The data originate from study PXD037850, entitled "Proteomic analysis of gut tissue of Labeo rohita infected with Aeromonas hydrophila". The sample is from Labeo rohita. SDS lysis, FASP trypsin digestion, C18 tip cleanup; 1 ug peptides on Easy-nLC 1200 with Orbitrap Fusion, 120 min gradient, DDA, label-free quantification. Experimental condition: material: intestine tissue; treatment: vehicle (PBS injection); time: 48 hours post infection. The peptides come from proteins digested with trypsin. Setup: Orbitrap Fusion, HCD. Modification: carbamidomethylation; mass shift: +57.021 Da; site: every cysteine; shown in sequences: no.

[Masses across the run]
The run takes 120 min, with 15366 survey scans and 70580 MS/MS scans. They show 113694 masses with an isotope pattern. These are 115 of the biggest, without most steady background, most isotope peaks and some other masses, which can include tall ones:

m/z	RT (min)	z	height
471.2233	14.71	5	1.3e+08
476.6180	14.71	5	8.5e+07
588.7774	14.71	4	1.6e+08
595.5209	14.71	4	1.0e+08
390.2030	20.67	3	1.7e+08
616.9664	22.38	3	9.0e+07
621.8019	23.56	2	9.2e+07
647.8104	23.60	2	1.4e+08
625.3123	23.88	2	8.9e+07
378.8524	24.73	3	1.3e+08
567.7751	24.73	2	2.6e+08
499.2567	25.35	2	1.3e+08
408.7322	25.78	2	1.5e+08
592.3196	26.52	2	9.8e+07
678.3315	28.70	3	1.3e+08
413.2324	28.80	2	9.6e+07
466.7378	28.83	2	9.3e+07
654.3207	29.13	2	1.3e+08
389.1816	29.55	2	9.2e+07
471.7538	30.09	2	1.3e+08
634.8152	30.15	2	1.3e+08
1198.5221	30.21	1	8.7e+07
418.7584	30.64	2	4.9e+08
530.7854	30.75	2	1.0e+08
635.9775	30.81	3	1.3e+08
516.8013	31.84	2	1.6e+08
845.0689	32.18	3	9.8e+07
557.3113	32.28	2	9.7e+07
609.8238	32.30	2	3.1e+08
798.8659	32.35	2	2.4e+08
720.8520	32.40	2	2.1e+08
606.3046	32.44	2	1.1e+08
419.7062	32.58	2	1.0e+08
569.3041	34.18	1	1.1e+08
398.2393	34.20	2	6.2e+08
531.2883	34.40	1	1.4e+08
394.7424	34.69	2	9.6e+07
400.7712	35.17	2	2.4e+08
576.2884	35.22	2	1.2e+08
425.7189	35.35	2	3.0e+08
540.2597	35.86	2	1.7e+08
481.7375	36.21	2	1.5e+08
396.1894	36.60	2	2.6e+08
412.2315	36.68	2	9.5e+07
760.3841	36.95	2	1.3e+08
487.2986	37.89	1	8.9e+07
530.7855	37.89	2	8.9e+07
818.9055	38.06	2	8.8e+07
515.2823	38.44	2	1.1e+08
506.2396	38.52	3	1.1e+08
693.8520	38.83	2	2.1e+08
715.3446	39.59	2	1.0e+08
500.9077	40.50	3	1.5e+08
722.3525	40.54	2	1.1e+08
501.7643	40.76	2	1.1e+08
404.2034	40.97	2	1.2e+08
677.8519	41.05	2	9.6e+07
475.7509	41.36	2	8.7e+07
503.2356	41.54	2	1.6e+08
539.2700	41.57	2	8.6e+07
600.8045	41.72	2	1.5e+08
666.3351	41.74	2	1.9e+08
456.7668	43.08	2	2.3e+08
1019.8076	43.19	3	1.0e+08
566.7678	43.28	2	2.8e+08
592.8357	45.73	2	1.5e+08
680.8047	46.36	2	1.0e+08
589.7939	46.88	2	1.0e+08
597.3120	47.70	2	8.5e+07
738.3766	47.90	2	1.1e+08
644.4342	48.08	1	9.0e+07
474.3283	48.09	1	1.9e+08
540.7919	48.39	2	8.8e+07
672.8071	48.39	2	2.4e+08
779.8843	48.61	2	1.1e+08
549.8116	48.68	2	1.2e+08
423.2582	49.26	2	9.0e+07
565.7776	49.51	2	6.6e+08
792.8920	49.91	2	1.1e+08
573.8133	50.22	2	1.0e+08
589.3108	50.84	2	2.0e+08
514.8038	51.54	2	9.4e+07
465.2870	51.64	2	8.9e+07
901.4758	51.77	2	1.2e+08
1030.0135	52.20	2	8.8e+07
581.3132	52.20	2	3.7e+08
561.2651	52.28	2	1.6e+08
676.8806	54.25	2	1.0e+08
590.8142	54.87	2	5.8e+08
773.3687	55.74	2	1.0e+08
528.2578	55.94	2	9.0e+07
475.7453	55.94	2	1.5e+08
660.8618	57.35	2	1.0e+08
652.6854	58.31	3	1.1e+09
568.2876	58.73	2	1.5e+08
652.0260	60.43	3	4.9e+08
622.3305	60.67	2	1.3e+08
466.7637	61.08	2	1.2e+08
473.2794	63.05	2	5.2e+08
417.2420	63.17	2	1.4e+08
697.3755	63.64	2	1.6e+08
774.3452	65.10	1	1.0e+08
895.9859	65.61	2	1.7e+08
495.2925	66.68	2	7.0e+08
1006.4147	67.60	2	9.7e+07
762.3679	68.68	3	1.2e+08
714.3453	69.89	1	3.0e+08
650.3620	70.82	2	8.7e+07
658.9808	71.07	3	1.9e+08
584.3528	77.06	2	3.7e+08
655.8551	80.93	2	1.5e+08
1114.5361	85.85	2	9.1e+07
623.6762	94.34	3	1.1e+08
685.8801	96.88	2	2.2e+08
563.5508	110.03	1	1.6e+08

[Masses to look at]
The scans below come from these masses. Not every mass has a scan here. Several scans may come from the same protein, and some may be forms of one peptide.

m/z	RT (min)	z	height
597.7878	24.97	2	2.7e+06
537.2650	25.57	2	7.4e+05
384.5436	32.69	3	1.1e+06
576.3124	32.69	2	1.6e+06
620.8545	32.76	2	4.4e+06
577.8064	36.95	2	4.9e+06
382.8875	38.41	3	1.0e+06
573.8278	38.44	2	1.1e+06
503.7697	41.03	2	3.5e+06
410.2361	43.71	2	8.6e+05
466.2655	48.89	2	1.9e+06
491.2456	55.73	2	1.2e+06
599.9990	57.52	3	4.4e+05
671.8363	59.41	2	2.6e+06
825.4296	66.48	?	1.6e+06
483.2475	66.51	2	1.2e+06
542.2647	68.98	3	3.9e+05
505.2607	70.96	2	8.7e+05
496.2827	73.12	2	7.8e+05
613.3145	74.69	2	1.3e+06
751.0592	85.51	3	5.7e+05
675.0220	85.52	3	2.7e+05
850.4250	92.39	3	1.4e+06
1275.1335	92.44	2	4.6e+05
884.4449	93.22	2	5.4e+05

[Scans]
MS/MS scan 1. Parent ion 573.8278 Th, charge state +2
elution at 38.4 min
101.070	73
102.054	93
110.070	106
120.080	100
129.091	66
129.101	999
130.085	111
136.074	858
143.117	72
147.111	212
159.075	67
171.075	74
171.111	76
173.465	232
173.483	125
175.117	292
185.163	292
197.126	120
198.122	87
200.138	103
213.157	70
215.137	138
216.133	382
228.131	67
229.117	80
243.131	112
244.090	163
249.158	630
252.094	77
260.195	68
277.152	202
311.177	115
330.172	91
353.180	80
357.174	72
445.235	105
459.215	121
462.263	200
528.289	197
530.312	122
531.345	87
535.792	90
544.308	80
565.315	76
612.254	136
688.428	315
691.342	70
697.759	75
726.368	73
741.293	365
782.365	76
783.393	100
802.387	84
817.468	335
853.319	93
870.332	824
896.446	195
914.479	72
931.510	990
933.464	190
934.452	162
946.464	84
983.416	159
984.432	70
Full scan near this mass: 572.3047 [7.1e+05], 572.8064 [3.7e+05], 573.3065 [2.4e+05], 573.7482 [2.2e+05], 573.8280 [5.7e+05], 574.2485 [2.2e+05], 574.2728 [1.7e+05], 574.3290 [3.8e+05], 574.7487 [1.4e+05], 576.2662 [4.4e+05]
Peak annotations:
y1+ 175.12
y4+ 462.26
y6+ 688.43
y7+ 817.47
y8+ 931.51
y9++ 530.31
b2+ 216.13
b3+ 330.17
b4+ 459.22
y4-NH3+ 445.24
y8-NH3+ 914.48
b2-H2O+ 198.12
prec-NH3++ 565.32
internal-NEI 357.17
Imm-E 102.05
Candidates:
  SKNEILSSIR: 99%
From: Collagen alpha-6(VI) chain-like protein (ROHU_035255, A0A498LQS3)

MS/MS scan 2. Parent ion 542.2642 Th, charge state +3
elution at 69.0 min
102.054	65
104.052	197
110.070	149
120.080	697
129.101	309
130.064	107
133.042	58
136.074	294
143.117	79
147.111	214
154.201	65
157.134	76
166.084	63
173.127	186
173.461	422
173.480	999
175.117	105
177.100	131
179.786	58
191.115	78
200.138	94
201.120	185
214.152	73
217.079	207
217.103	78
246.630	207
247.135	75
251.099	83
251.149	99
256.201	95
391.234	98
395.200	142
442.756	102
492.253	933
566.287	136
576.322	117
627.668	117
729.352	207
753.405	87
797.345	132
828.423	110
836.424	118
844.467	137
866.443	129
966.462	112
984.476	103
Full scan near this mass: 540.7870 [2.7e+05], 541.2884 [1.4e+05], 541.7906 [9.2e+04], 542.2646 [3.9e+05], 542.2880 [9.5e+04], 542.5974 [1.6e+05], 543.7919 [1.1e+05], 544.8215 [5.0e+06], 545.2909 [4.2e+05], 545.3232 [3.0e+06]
Peak annotations:
y1+ 175.12
y3+ 395.20
y4+ 492.25
y4++ 246.63
y7+ 797.35
b2+ 217.08
b5+ 566.29
b6+ 729.35
b7+ 828.42
b9-H2O+ 984.48
Imm-M 104.05
Imm-H 110.07
Imm-Y 136.07
Candidates:
  TDVLHYVSSMPYGR: 99%
From: Collagen alpha-6(VI) chain-like protein (ROHU_035255, A0A498LQS3)

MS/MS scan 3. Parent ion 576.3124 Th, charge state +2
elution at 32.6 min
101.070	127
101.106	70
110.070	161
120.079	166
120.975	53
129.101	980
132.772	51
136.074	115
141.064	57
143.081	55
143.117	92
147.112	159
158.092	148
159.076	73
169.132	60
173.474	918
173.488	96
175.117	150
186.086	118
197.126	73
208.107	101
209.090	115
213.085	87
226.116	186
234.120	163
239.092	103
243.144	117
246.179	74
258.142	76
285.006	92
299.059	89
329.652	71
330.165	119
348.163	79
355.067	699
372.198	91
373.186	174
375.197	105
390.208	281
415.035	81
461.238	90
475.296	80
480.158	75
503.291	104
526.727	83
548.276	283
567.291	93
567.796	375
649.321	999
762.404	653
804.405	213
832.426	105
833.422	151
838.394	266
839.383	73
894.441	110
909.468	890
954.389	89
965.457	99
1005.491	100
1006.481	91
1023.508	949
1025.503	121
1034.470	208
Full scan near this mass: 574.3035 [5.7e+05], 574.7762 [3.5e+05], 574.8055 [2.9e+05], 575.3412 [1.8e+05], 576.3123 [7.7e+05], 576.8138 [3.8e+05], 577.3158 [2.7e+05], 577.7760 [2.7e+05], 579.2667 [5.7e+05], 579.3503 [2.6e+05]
Peak annotations:
y1+ 175.12
y5+ 461.24
y6+ 548.28
y7+ 649.32
y9+ 909.47
y10+ 1023.51
b2+ 243.14
b3+ 390.21
b4+ 503.29
b7+ 762.40
y1-NH3+ 158.09
y10-H2O+ 1005.49
y10-NH3+ 1006.48
b2-NH3+ 226.12
b3-H2O+ 372.20
b3-NH3+ 373.19
a1+ 101.11
a4+ 475.30
prec-H2O++ 567.29
prec-NH3++ 567.80
internal-SA-H2O 141.06
internal-AA 143.08
internal-SA 159.08
internal-NFL 375.20
Imm-F 120.08
Candidates:
  KNFLTSAAGSR: 99%
From: Collagen alpha-6(VI) chain-like protein (ROHU_035255, A0A498LQS3)

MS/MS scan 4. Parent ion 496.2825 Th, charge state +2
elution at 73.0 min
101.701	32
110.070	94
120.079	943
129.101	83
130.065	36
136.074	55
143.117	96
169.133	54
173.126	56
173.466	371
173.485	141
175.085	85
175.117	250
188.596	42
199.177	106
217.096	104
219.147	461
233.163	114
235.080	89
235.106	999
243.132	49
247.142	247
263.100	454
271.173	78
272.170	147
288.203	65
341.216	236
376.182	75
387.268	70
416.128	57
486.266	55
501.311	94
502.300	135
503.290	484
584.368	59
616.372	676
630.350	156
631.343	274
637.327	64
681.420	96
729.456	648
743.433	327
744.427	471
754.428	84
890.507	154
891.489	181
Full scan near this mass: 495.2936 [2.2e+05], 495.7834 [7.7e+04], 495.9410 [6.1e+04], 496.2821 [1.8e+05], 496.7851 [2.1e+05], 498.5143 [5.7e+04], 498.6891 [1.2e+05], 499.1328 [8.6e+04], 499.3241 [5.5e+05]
Peak annotations:
y1+ 175.12
y2+ 288.20
y4+ 503.29
y5+ 616.37
y6+ 729.46
b2+ 263.10
b3+ 376.18
y2-NH3+ 271.17
y4-NH3+ 486.27
a2+ 235.11
internal-LIN 341.22
Imm-F 120.08
Candidates:
  DFLINTIR: 99%
From: Collagen alpha-6(VI) chain-like protein (ROHU_035255, A0A498LQS3)
Probable second peptide in the scan: VFLENVIR/2 at m/z 495.29, with b2+ 247.14, y3+ 387.27, y4+ 501.31, y5+ 630.35, y6+ 743.43, y7+ 890.51

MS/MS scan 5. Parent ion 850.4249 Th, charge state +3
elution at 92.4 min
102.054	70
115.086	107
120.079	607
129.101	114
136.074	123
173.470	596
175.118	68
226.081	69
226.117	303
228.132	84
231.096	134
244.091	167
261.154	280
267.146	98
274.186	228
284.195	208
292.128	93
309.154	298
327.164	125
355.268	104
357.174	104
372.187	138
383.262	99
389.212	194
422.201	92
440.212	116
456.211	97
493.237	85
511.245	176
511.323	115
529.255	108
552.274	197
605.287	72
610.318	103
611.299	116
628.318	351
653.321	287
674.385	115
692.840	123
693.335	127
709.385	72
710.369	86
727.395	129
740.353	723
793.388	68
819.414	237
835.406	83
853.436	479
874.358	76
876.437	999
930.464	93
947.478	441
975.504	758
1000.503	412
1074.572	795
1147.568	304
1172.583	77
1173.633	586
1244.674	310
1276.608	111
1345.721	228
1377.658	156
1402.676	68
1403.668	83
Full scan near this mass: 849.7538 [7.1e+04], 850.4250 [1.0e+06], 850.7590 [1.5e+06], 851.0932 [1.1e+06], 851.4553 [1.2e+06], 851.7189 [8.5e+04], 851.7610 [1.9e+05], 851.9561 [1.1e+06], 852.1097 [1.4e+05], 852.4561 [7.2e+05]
Peak annotations:
y2+ 261.15
y3+ 389.21
y4+ 552.27
y5+ 653.32
y5++ 327.16
y6+ 740.35
y7+ 853.44
y8+ 1000.50
y9+ 1147.57
y10+ 1276.61
y11+ 1377.66
b3+ 284.20
b4+ 383.26
b5+ 511.32
b6+ 674.39
b8+ 876.44
b9+ 947.48
b11+ 1172.58
b13+ 1402.68
y1-H2O+ 129.10
y3-NH3+ 372.19
a4+ 355.27
internal-PQ 226.12
internal-VQ 228.13
internal-TE 231.10
internal-QY 292.13
Imm-E 102.05
Imm-F 120.08
Imm-Y 136.07
b13+ M+1 1403.67
Candidates:
  IGLVQYSDAPQTEFFLSTYQNK: 99%
From: Collagen alpha-6(VI) chain-like protein (ROHU_035255, A0A498LQS3)

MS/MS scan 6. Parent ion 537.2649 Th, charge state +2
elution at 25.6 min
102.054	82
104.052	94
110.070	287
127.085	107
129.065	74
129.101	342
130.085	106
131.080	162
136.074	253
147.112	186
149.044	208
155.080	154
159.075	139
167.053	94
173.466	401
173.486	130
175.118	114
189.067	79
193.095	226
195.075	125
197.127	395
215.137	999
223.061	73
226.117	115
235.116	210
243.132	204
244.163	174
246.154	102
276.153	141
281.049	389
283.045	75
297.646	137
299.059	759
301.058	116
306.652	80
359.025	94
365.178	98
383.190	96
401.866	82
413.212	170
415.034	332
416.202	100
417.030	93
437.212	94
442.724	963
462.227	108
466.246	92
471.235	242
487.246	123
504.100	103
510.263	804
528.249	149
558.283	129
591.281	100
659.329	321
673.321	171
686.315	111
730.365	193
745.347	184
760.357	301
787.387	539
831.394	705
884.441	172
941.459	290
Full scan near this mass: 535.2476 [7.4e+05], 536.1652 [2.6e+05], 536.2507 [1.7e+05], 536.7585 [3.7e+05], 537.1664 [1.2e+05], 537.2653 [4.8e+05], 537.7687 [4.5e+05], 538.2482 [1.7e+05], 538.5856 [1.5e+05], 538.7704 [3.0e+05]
Peak annotations:
y1+ 147.11
y2+ 276.15
y3+ 413.21
y4+ 510.26
y5+ 673.32
y6+ 760.36
y7+ 831.39
y7++ 416.20
b2+ 243.13
y1-H2O+ 129.10
y1-NH3+ 130.09
b4-H2O+ 383.19
a1+ 102.05
a2+ 215.14
Imm-H 110.07
Imm-Y 136.07
Candidates:
  EIASYPHEK: 99%
From: a variant or close relative of Collagen alpha-6(VI) chain-like protein (ROHU_035255, A0A498LQS3)

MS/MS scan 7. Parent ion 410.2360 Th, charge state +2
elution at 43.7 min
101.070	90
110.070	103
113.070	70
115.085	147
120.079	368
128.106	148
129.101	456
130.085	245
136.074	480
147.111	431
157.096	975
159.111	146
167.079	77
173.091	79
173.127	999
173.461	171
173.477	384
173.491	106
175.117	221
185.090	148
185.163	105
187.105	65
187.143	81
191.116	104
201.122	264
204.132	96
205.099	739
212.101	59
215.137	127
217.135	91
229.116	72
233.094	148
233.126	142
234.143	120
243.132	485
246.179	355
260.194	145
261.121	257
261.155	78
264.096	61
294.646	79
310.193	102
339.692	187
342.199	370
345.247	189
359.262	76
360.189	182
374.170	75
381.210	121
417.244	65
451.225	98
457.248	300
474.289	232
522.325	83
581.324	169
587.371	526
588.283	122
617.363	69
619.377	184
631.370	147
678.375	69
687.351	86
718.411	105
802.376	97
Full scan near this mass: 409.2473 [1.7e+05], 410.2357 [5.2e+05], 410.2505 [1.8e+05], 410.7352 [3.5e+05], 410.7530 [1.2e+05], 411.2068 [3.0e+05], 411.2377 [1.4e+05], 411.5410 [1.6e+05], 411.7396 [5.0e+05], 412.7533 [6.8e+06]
Peak annotations:
y1+ 147.11
y2+ 246.18
y3+ 345.25
y4+ 474.29
y5+ 587.37
y6+ 718.41
b2+ 233.09
y1-H2O+ 129.10
y1-NH3+ 130.09
a2+ 205.10
internal-IEV 342.20
internal-MIE 374.17
Candidates:
  TMIEVVK: 99%
From: a variant or close relative of Collagen alpha-6(VI) chain-like protein (ROHU_035255, A0A498LQS3)

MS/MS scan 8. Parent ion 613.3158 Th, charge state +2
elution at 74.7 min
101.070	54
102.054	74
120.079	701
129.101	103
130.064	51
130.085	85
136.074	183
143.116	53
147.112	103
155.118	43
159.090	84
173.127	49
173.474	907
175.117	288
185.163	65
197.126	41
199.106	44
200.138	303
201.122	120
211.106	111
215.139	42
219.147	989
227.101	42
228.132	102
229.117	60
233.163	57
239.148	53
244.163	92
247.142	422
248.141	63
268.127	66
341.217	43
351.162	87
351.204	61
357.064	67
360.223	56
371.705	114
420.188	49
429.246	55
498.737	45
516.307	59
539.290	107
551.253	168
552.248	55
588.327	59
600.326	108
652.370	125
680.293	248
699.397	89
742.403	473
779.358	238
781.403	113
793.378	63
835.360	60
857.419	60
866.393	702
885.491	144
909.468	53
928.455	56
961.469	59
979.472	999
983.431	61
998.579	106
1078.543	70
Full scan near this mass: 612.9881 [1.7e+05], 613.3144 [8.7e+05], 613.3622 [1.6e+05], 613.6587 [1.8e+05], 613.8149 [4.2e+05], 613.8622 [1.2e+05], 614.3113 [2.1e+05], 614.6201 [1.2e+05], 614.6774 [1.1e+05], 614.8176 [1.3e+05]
Peak annotations:
y1+ 175.12
y4+ 551.25
y5+ 680.29
y6+ 779.36
y7+ 866.39
y8+ 979.47
y9+ 1078.54
b2+ 247.14
b3+ 360.22
y3-NH3+ 420.19
y8-H2O+ 961.47
b4-H2O+ 429.25
a2+ 219.15
internal-LS-CO 173.13
internal-LS 201.12
internal-VE-H2O 211.11
internal-VE 229.12
Imm-E 102.05
Imm-F 120.08
Candidates:
  FVLSVENFDR: 99%
From: a variant or close relative of Collagen alpha-6(VI) chain-like protein (ROHU_035255, A0A498LQS3)

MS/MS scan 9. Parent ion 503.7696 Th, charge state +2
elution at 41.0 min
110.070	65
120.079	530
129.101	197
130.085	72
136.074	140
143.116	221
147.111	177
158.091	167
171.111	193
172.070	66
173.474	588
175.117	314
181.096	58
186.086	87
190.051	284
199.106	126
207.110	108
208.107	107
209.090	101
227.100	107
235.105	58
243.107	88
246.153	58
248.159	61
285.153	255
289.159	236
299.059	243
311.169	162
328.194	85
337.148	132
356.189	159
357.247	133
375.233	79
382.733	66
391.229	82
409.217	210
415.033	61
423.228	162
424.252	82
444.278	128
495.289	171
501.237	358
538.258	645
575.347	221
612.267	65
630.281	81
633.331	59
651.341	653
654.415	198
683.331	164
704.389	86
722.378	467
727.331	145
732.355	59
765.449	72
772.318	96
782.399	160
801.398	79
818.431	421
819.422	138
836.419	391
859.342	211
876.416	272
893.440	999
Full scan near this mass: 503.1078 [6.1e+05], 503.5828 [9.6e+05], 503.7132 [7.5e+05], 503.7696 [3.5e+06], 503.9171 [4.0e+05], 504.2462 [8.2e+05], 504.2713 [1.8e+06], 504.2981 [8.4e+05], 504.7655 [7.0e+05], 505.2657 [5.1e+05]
Peak annotations:
y1+ 175.12
y2+ 246.15
y3+ 409.22
y4+ 538.26
y5+ 651.34
y6+ 722.38
y7+ 836.42
y8+ 893.44
b2+ 171.11
b3+ 285.15
b4+ 356.19
y1-NH3+ 158.09
y5-H2O+ 633.33
y8-NH3+ 876.42
a2+ 143.12
a4+ 328.19
internal-GN 172.07
internal-NA 186.09
internal-YA-CO 207.11
internal-YA 235.11
internal-GNA 243.11
Imm-Y 136.07
Candidates:
  IGNAIEYAR: 99%
From: Collagen alpha-6(VI) chain-like protein (ROHU_035255, A0A498LQS3)

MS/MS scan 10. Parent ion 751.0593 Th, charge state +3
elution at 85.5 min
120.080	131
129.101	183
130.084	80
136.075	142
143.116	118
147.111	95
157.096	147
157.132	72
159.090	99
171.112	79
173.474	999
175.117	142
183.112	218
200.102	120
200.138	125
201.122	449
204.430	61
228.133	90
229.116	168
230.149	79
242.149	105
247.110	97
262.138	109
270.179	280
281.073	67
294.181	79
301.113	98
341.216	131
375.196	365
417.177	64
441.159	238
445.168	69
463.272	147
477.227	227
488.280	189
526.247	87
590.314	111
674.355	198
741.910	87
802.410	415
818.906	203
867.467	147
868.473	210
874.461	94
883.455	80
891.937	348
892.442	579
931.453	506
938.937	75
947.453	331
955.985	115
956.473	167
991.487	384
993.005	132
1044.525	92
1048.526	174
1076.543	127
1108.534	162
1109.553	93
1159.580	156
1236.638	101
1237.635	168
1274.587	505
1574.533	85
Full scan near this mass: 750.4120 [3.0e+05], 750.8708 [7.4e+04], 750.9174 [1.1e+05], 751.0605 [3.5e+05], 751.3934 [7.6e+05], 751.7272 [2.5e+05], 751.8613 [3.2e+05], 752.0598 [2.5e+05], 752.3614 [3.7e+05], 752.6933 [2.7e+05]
Peak annotations:
y1+ 147.11
y2+ 262.14
y4+ 477.23
y5+ 590.31
y9+ 1108.53
y10+ 1236.64
y15++ 891.94
y16++ 955.99
y17++ 991.49
y19++ 1076.54
b2+ 157.10
b3+ 270.18
b4+ 341.22
b8+ 802.41
y1-NH3+ 130.08
y16-NH3++ 947.45
b19-NH3++ 1044.53
a2+ 129.10
internal-GLA 242.15
internal-GEN 301.11
Imm-F 120.08
y15++ M+1 892.44
Candidates:
  VGLAQFGENVKEEFLLNTDK: 99%
From: Collagen alpha-6(VI) chain-like protein (ROHU_035255, A0A498LQS3)
Probable second peptide in the scan: EVDDLEQWIAER/2 at m/z 751.86, with y1+ 175.12, b2+ 229.12, y3+ 375.20, y4+ 488.28, y5+ 674.36, y7+ 931.45, y10+ 1274.59

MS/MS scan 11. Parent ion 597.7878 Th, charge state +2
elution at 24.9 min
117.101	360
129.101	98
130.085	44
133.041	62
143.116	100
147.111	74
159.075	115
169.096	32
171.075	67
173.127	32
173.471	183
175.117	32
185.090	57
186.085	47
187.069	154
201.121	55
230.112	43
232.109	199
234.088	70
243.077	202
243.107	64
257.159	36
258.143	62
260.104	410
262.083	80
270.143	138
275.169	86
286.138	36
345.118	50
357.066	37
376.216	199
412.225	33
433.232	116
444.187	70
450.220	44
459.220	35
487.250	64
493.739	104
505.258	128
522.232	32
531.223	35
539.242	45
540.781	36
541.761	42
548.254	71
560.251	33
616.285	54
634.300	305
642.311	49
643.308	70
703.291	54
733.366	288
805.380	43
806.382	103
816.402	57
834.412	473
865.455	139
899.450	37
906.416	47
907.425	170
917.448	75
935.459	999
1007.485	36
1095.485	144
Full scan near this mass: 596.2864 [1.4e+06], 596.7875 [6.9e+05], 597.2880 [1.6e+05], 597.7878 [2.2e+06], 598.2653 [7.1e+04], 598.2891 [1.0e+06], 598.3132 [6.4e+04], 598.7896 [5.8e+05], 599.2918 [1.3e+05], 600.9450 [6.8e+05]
Peak annotations:
y1+ 147.11
y2+ 275.17
y3+ 376.22
y4+ 505.26
y5+ 634.30
y6+ 733.37
y7+ 834.41
y8+ 935.46
y9+ 1095.49
y9++ 548.25
b2+ 260.10
y1-H2O+ 129.10
y1-NH3+ 130.09
y2-H2O+ 257.16
y2-NH3+ 258.14
y4-H2O+ 487.25
y5-H2O+ 616.29
y7-H2O+ 816.40
y8-H2O+ 917.45
y9-H2O++ 539.24
b4-H2O+ 444.19
a2+ 232.11
internal-TV-CO 173.13
internal-TV 201.12
internal-TQ 230.11
internal-CT-CO 234.09
internal-CT 262.08
Imm-C(cam) 133.04
Candidates:
  VCTTVEETQK: 99%
From: Collagen alpha-6(VI) chain-like protein (ROHU_035255, A0A498LQS3)

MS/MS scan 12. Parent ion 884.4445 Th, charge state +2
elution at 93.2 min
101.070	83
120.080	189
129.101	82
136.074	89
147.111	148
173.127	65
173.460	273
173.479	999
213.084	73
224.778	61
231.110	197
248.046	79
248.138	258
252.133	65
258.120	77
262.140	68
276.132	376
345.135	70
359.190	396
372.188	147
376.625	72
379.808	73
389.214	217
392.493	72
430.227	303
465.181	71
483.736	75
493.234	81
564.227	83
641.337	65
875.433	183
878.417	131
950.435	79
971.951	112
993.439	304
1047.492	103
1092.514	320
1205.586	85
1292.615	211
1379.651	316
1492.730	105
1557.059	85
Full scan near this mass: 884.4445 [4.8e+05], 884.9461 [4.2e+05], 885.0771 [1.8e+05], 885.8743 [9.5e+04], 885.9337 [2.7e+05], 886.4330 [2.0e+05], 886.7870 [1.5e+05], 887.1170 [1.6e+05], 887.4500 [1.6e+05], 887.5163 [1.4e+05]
Peak annotations:
y1+ 147.11
y2+ 262.14
y3+ 359.19
y4+ 430.23
y8+ 878.42
y9+ 993.44
y10+ 1092.51
y11+ 1205.59
y12+ 1292.62
y13+ 1379.65
y14+ 1492.73
b2+ 276.13
b3+ 389.21
y1-H2O+ 129.10
b2-H2O+ 258.12
b3-NH3+ 372.19
a1+ 101.07
a2+ 248.14
prec-H2O++ 875.43
internal-PD 213.08
Imm-F 120.08
Candidates:
  QFISSLVDSFDVAPDK: 99%
From: Collagen alpha-6(VI) chain-like protein (ROHU_035255, A0A498LQS3)

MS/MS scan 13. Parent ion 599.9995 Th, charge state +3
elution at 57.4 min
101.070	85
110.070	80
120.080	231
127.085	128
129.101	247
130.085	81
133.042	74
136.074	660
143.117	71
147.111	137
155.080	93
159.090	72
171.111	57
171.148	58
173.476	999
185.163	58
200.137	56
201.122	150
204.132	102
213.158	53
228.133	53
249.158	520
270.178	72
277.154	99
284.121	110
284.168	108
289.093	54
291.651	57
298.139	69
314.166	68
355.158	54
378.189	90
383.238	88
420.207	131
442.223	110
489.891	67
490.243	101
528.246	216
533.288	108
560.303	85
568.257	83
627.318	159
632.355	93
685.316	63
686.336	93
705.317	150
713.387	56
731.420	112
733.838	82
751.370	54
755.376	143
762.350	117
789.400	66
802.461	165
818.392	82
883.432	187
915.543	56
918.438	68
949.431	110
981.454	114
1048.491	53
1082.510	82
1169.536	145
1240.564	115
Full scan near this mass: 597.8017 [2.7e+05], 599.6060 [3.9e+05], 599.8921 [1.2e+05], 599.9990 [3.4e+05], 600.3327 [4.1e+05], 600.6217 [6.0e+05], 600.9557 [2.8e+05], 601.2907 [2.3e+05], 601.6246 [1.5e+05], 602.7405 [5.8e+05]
Peak annotations:
y1+ 147.11
y2+ 204.13
y4+ 420.21
y5+ 533.29
y6+ 632.36
y7+ 731.42
y8+ 802.46
y9+ 915.54
b4+ 528.25
b5+ 627.32
b5++ 314.17
b6+ 755.38
b6++ 378.19
b7+ 883.43
b7++ 442.22
y1-H2O+ 129.10
y1-NH3+ 130.09
b8-NH3++ 490.24
b14-NH3++ 789.40
internal-AVV 270.18
Imm-Q 101.07
Candidates:
  RDQQVQQIAVVITDGK: 99%
From: Collagen alpha-6(VI) chain-like protein (ROHU_035255, A0A498LQS3)
Probable second peptide in the scan: YLGPEASTYIHYEEK/3 at m/z 600.62, with b2+ 277.15, y4+ 568.26, y5+ 705.32, y6+ 818.39, y7+ 981.45, y8+ 1082.51, y9+ 1169.54

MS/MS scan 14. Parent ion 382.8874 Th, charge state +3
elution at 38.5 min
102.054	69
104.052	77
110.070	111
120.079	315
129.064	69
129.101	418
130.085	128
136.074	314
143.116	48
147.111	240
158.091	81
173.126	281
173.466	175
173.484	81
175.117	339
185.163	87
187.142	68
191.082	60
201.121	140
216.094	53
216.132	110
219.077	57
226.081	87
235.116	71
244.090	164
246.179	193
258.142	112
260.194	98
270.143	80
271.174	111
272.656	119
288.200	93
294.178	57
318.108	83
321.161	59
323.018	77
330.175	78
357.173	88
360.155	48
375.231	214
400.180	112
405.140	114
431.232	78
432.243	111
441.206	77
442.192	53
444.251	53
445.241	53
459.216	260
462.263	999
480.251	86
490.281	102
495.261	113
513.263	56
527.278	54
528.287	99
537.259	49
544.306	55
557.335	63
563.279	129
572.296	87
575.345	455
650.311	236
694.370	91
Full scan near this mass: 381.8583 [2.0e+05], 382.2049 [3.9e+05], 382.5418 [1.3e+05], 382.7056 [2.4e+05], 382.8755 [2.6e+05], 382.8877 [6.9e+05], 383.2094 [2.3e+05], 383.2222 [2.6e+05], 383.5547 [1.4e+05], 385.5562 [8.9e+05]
Same neutral mass as scan 1, at another charge and at about the same time. Shared peaks include that scan's b2+, b3+, b4+, y1+ and y4+.
Peak annotations:
y1+ 175.12
y2+ 288.20
y3+ 375.23
y4+ 462.26
y5+ 575.35
b2+ 216.13
b3+ 330.18
b4+ 459.22
b5+ 572.30
y1-NH3+ 158.09
y2-NH3+ 271.17
y4-H2O+ 444.25
y4-NH3+ 445.24
y5-H2O+ 557.34
b4-H2O+ 441.21
b4-NH3+ 442.19
a5+ 544.31
internal-NEI 357.17
Imm-E 102.05
Candidates:
  SKNEILSSIR: 99%
From: Collagen alpha-6(VI) chain-like protein (ROHU_035255, A0A498LQS3)

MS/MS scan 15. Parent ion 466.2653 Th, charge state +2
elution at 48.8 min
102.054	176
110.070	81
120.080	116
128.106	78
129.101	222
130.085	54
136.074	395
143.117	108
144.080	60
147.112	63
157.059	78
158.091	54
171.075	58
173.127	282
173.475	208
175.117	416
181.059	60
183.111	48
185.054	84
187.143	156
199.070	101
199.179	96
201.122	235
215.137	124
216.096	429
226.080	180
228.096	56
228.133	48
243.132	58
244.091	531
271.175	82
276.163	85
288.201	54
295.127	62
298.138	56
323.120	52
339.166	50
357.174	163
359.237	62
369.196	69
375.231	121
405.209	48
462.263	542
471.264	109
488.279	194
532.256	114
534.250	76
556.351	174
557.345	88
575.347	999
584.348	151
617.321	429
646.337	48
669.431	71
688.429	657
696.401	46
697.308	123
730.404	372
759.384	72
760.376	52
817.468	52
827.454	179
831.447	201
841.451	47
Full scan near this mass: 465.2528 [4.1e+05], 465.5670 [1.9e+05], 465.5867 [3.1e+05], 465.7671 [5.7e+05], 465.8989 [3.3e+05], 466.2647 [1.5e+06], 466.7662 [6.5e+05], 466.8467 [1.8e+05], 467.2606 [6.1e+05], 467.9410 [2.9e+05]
Relative to scan 14, the neutral mass is about 215.12 Da lighter. The peaks in common include that scan's y1+, y2+, y3+, y4+ and y5+. Moved by the same mass: that scan's b4+ to 244.09 (b2+ here), b5+ to 357.17 (b3+ here).
Peak annotations:
y1+ 175.12
y2+ 288.20
y3+ 375.23
y4+ 462.26
y5+ 575.35
y6+ 688.43
y7+ 817.47
b2+ 244.09
b3+ 357.17
y1-NH3+ 158.09
y2-NH3+ 271.18
b2-H2O+ 226.08
b3-H2O+ 339.17
a2+ 216.10
internal-LS-CO 173.13
internal-LS-H2O 183.11
internal-LS 201.12
internal-EI-CO 215.14
internal-EI 243.13
Imm-E 102.05
Candidates:
  NEILSSIR: 99%
From: Collagen alpha-6(VI) chain-like protein (ROHU_035255, A0A498LQS3)
Probable second peptide in the scan: GGLSSAYNLYGHR/3 at m/z 465.57, with b3+ 228.13, y3+ 369.20, y4+ 532.26, y6+ 759.38

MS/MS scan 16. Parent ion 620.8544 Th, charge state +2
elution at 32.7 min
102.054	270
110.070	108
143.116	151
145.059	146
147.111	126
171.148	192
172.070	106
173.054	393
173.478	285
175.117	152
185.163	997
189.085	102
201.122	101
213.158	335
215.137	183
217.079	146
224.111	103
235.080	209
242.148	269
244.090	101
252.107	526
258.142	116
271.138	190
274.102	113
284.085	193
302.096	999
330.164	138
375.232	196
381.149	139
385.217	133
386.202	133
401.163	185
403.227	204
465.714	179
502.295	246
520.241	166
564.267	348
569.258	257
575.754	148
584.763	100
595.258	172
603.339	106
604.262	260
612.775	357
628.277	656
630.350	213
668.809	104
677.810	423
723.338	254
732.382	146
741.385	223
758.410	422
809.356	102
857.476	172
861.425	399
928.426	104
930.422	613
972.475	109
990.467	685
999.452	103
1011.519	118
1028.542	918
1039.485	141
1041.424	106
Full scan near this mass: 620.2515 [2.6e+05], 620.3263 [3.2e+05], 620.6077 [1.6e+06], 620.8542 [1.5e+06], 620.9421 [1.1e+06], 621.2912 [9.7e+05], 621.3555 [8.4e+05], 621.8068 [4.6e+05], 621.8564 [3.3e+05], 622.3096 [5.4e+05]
Peak annotations:
y1+ 147.11
y3+ 403.23
y4+ 502.30
y5+ 630.35
y6+ 758.41
y7+ 857.48
y9+ 1028.54
b2+ 213.16
y2-NH3+ 258.14
y3-H2O+ 385.22
y3-NH3+ 386.20
y6-NH3+ 741.39
y9-NH3+ 1011.52
a2+ 185.16
internal-VGN 271.14
Candidates:
  LVGNVQQVQQK: 99%
From: Collagen alpha-6(VI) chain-like protein (ROHU_035255, A0A498LQS3)

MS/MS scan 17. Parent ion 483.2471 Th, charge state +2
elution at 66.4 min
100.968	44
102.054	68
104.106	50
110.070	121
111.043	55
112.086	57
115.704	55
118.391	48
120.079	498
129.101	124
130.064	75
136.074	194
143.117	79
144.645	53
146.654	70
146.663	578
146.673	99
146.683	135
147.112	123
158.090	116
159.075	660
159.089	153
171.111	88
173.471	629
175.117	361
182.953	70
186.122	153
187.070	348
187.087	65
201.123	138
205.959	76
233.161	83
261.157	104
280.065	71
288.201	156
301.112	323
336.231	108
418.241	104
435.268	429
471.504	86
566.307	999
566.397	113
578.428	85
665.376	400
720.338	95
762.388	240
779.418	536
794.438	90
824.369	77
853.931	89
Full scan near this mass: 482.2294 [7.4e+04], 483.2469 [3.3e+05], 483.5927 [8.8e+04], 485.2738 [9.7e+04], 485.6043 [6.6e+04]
Peak annotations:
y1+ 175.12
y2+ 288.20
y3+ 435.27
y4+ 566.31
y5+ 665.38
y6+ 779.42
b2+ 187.07
b3+ 301.11
y1-NH3+ 158.09
y3-NH3+ 418.24
y6-NH3+ 762.39
a2+ 159.08
internal-FL-CO 233.16
internal-FL 261.16
Imm-R-NH3 112.09
Imm-F 120.08
Candidates:
  DANVMFLR: 99%
From: Collagen alpha-6(VI) chain-like protein (ROHU_035255, A0A498LQS3)

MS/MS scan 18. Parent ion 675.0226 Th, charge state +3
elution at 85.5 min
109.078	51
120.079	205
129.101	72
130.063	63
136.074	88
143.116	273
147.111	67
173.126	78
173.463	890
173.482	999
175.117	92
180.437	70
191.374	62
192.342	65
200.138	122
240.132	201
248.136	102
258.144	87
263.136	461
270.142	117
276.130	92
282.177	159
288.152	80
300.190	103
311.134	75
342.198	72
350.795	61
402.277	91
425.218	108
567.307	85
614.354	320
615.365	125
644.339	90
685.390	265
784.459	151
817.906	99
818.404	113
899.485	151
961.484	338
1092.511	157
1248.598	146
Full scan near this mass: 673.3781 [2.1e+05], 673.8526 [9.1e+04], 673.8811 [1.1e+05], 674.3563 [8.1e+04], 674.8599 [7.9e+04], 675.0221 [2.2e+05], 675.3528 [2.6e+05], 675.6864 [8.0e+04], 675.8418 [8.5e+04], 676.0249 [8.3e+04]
Relative to scan 12, the neutral mass is about 255.17 Da heavier. Shared peaks include that scan's b2+. Shifted by that mass: that scan's y1+ to 402.28 (y3+ here), y3+ to 614.35 (y5+ here), y4+ to 685.39 (y6+ here), y9+ to 1248.60 (y11+ here).
Peak annotations:
y1+ 175.12
y3+ 402.28
y5+ 614.35
y6+ 685.39
y7+ 784.46
y8+ 899.49
y11+ 1248.60
y15++ 817.91
b2+ 276.13
a2+ 248.14
internal-ISS-H2O 270.14
internal-SLV-H2O 282.18
internal-ISS 288.15
internal-SLV 300.19
Imm-F 120.08
y15++ M+1 818.40
Candidates:
  QFISSLVDSFDVAPDKVR: 99%
From: Collagen alpha-6(VI) chain-like protein (ROHU_035255, A0A498LQS3)

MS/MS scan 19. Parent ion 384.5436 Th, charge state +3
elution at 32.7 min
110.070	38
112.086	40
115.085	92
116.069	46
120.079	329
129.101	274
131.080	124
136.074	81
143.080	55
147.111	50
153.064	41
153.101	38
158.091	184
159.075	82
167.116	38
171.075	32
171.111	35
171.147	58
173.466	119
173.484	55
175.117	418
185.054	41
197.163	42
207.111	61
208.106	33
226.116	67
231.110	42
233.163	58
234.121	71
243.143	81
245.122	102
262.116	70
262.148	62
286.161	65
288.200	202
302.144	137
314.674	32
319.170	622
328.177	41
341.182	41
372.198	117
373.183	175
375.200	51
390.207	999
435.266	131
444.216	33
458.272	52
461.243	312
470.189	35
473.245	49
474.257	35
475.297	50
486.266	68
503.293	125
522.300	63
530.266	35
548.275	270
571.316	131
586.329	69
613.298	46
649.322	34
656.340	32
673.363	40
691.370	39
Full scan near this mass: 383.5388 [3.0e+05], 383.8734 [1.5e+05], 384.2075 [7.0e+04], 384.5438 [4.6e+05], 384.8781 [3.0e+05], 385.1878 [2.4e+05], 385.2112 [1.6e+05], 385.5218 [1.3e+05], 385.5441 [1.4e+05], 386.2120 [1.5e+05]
The same neutral mass as scan 3, in a different charge state and at about the same time. Recurring here: scan 3's b2+, b3+, b4+, y1+, y5+, y6+ and y7+.
Peak annotations:
y1+ 175.12
y2+ 262.15
y3+ 319.17
y5+ 461.24
y6+ 548.28
y7+ 649.32
b2+ 243.14
b3+ 390.21
b4+ 503.29
b6+ 691.37
y1-NH3+ 158.09
y2-NH3+ 245.12
y3-NH3+ 302.14
y5-NH3+ 444.22
y6-H2O+ 530.27
b2-NH3+ 226.12
b3-H2O+ 372.20
b3-NH3+ 373.18
b4-NH3+ 486.27
b5-H2O+ 586.33
b6-H2O+ 673.36
a4+ 475.30
internal-AA-CO 115.09
internal-SA-CO 131.08
internal-AA 143.08
internal-SA 159.08
internal-NF-CO 234.12
internal-NF 262.12
internal-NFL 375.20
Imm-R-NH3 112.09
Imm-F 120.08
Candidates:
  KNFLTSAAGSR: 99%
From: Collagen alpha-6(VI) chain-like protein (ROHU_035255, A0A498LQS3)

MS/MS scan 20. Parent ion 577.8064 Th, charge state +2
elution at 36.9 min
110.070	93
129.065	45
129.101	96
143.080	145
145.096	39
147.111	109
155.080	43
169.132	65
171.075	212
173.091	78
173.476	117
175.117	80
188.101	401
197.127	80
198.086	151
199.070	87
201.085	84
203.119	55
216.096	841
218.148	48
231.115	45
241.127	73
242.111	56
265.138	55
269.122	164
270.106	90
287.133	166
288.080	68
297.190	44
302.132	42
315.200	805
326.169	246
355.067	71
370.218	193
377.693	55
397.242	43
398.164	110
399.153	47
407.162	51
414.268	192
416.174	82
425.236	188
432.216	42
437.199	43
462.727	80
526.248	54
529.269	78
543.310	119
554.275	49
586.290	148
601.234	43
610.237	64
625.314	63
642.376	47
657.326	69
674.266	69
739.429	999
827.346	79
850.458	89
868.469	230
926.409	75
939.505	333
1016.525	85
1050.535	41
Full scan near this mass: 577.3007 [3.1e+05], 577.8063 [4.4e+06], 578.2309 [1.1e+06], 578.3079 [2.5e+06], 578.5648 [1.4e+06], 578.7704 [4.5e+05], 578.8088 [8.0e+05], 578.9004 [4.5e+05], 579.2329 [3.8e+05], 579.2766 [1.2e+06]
Peak annotations:
y1+ 147.11
y2+ 218.15
y3+ 315.20
y4+ 414.27
y5+ 543.31
y6+ 642.38
y7+ 739.43
y7++ 370.22
y8+ 868.47
y9+ 939.51
b2+ 216.10
b3+ 287.13
b4+ 416.17
y1-H2O+ 129.10
y3-H2O+ 297.19
y4-NH3+ 397.24
y8-H2O+ 850.46
b2-H2O+ 198.09
b2-NH3+ 199.07
b3-H2O+ 269.12
b3-NH3+ 270.11
b4-H2O+ 398.16
a2+ 188.10
internal-TA-CO 145.10
internal-TA-H2O 155.08
internal-PV-CO 169.13
internal-TA 173.09
internal-PV 197.13
internal-AE 201.09
internal-TAE 302.13
internal-EPV 326.17
internal-PVEV 425.24
Candidates:
  NTAEPVEVPAK: 99%
From: a variant or close relative of Collagen alpha-6(VI) chain-like protein (ROHU_035255, A0A498LQS3)

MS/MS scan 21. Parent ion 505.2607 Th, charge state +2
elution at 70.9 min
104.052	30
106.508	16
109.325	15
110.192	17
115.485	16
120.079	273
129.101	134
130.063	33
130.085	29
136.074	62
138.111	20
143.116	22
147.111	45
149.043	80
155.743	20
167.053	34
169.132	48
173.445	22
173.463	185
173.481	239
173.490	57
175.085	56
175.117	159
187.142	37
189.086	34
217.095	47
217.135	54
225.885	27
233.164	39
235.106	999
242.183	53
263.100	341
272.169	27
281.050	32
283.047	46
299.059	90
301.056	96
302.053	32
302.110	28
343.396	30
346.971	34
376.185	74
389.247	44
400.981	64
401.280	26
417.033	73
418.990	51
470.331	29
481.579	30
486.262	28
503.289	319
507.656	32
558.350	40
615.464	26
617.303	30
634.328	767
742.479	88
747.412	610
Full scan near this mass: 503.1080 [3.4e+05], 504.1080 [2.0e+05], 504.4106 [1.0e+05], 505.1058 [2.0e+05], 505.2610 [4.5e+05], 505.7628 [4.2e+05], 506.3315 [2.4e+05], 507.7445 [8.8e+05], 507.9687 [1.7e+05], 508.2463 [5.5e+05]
Peak annotations:
y1+ 175.12
y3+ 389.25
y4+ 503.29
y5+ 634.33
y6+ 747.41
b2+ 263.10
b3+ 376.19
y4-NH3+ 486.26
y5-NH3+ 617.30
a2+ 235.11
Imm-M 104.05
Imm-F 120.08
Candidates:
  DFLMNTIR: 99%
From: a variant or close relative of Collagen alpha-6(VI) chain-like protein (ROHU_035255, A0A498LQS3)

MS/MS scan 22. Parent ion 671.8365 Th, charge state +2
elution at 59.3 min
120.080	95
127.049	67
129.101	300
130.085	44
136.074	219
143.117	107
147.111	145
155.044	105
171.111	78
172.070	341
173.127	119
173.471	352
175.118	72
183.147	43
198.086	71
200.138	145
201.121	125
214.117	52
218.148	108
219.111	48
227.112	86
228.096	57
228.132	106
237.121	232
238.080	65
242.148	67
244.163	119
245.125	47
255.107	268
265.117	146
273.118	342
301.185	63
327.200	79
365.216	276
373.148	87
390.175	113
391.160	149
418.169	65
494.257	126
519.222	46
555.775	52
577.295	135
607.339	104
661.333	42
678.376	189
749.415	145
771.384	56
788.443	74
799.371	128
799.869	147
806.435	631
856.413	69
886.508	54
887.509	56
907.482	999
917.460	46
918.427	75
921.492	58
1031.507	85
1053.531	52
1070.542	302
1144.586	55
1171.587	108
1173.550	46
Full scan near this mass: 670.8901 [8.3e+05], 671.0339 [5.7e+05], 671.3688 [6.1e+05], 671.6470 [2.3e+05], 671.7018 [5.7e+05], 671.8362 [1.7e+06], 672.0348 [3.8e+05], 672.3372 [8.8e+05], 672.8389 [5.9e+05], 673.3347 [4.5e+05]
Peak annotations:
y1+ 147.11
y2+ 218.15
y3+ 365.22
y4+ 494.26
y5+ 607.34
y6+ 678.38
y7+ 749.42
y8+ 806.44
y9+ 907.48
y10+ 1070.54
y11+ 1171.59
b2+ 172.07
b3+ 273.12
y1-H2O+ 129.10
y1-NH3+ 130.09
y2-H2O+ 200.14
y2-NH3+ 201.12
y11-H2O++ 577.30
b2-NH3+ 155.04
b3-H2O+ 255.11
b4-H2O+ 418.17
a3+ 245.13
internal-FA 219.11
internal-TY-CO 237.12
internal-TY 265.12
Imm-F 120.08
Imm-Y 136.07
Candidates:
  GNTYTGAALEFAK: 99%
From: Collagen alpha-6(VI) chain-like protein (ROHU_035255, A0A498LQS3)

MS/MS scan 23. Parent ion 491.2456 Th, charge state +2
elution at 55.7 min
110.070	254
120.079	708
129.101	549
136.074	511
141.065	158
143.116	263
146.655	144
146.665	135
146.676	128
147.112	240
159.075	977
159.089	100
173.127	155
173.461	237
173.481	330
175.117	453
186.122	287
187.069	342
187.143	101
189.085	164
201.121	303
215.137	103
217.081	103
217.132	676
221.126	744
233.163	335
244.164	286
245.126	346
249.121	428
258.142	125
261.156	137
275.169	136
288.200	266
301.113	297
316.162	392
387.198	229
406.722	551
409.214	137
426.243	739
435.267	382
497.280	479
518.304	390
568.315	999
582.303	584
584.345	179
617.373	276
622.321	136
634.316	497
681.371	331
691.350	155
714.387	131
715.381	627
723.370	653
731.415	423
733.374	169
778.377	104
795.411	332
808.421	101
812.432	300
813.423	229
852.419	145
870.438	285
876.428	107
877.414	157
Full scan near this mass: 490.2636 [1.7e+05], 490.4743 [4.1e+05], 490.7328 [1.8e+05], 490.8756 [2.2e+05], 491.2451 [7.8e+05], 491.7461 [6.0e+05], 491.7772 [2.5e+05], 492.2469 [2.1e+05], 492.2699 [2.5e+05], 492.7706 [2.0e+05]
Against scan 17, the neutral mass is about 16.00 Da heavier. Recurring here: that scan's b2+, b3+, y1+, y2+ and y3+. Shifted by that mass: scan 17's y4+ to 582.30, y5+ to 681.37, y6+ to 795.41.
Peak annotations:
y1+ 175.12
y2+ 288.20
y3+ 435.27
y4+ 582.30
y5+ 681.37
y6+ 795.41
b2+ 187.07
b3+ 301.11
y4-CH4SO+ 518.30
y5-CH4SO+ 617.37
y6-CH4SO+ 731.42
a2+ 159.08
Imm-F 120.08
Candidates:
  DANVM[+15.9949]FLR: 99%
From: Collagen alpha-6(VI) chain-like protein (ROHU_035255, A0A498LQS3)
Probable second peptide in the scan: GIPFAAPPGR/2 at m/z 491.78, with y4+ 426.24, y5+ 497.28, y6+ 568.32, y7+ 715.38, y8+ 812.43

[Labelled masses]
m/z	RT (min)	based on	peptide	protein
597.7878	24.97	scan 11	VCTTVEETQK	Collagen alpha-6(VI) chain-like protein (A0A498LQS3)
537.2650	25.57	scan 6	EIASYPHEK	a variant or close relative of Collagen alpha-6(VI) chain-like protein (A0A498LQS3)
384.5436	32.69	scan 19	KNFLTSAAGSR	Collagen alpha-6(VI) chain-like protein (A0A498LQS3)
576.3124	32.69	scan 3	KNFLTSAAGSR	Collagen alpha-6(VI) chain-like protein (A0A498LQS3)
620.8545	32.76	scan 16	LVGNVQQVQQK	Collagen alpha-6(VI) chain-like protein (A0A498LQS3)
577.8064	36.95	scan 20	NTAEPVEVPAK	a variant or close relative of Collagen alpha-6(VI) chain-like protein (A0A498LQS3)
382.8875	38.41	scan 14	SKNEILSSIR	Collagen alpha-6(VI) chain-like protein (A0A498LQS3)
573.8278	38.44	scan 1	SKNEILSSIR	Collagen alpha-6(VI) chain-like protein (A0A498LQS3)
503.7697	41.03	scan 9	IGNAIEYAR	Collagen alpha-6(VI) chain-like protein (A0A498LQS3)
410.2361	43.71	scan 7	TMIEVVK	a variant or close relative of Collagen alpha-6(VI) chain-like protein (A0A498LQS3)
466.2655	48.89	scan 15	NEILSSIR	Collagen alpha-6(VI) chain-like protein (A0A498LQS3)
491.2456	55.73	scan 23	DANVM[+15.9949]FLR	Collagen alpha-6(VI) chain-like protein (A0A498LQS3)
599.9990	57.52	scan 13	RDQQVQQIAVVITDGK	Collagen alpha-6(VI) chain-like protein (A0A498LQS3)
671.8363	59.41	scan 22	GNTYTGAALEFAK	Collagen alpha-6(VI) chain-like protein (A0A498LQS3)
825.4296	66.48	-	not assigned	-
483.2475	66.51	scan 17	DANVMFLR	Collagen alpha-6(VI) chain-like protein (A0A498LQS3)
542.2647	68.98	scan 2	TDVLHYVSSMPYGR	Collagen alpha-6(VI) chain-like protein (A0A498LQS3)
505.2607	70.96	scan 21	DFLMNTIR	a variant or close relative of Collagen alpha-6(VI) chain-like protein (A0A498LQS3)
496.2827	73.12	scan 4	DFLINTIR	Collagen alpha-6(VI) chain-like protein (A0A498LQS3)
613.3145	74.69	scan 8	FVLSVENFDR	a variant or close relative of Collagen alpha-6(VI) chain-like protein (A0A498LQS3)
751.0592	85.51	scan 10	VGLAQFGENVKEEFLLNTDK	Collagen alpha-6(VI) chain-like protein (A0A498LQS3)
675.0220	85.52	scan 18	QFISSLVDSFDVAPDKVR	Collagen alpha-6(VI) chain-like protein (A0A498LQS3)
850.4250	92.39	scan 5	IGLVQYSDAPQTEFFLSTYQNK	Collagen alpha-6(VI) chain-like protein (A0A498LQS3)
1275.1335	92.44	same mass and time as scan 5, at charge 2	IGLVQYSDAPQTEFFLSTYQNK	Collagen alpha-6(VI) chain-like protein (A0A498LQS3)
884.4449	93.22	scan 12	QFISSLVDSFDVAPDK	Collagen alpha-6(VI) chain-like protein (A0A498LQS3)

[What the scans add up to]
- Scans 1, 2, 3, 4, 5, 6, 7, 8, 9, 10, 11, 12, 13, 14, 15, 16, 17, 18, 19, 20, 21, 22 and 23: 20 peptides of Collagen alpha-6(VI) chain-like protein (ROHU_035255, A0A498LQS3) or of its close relatives.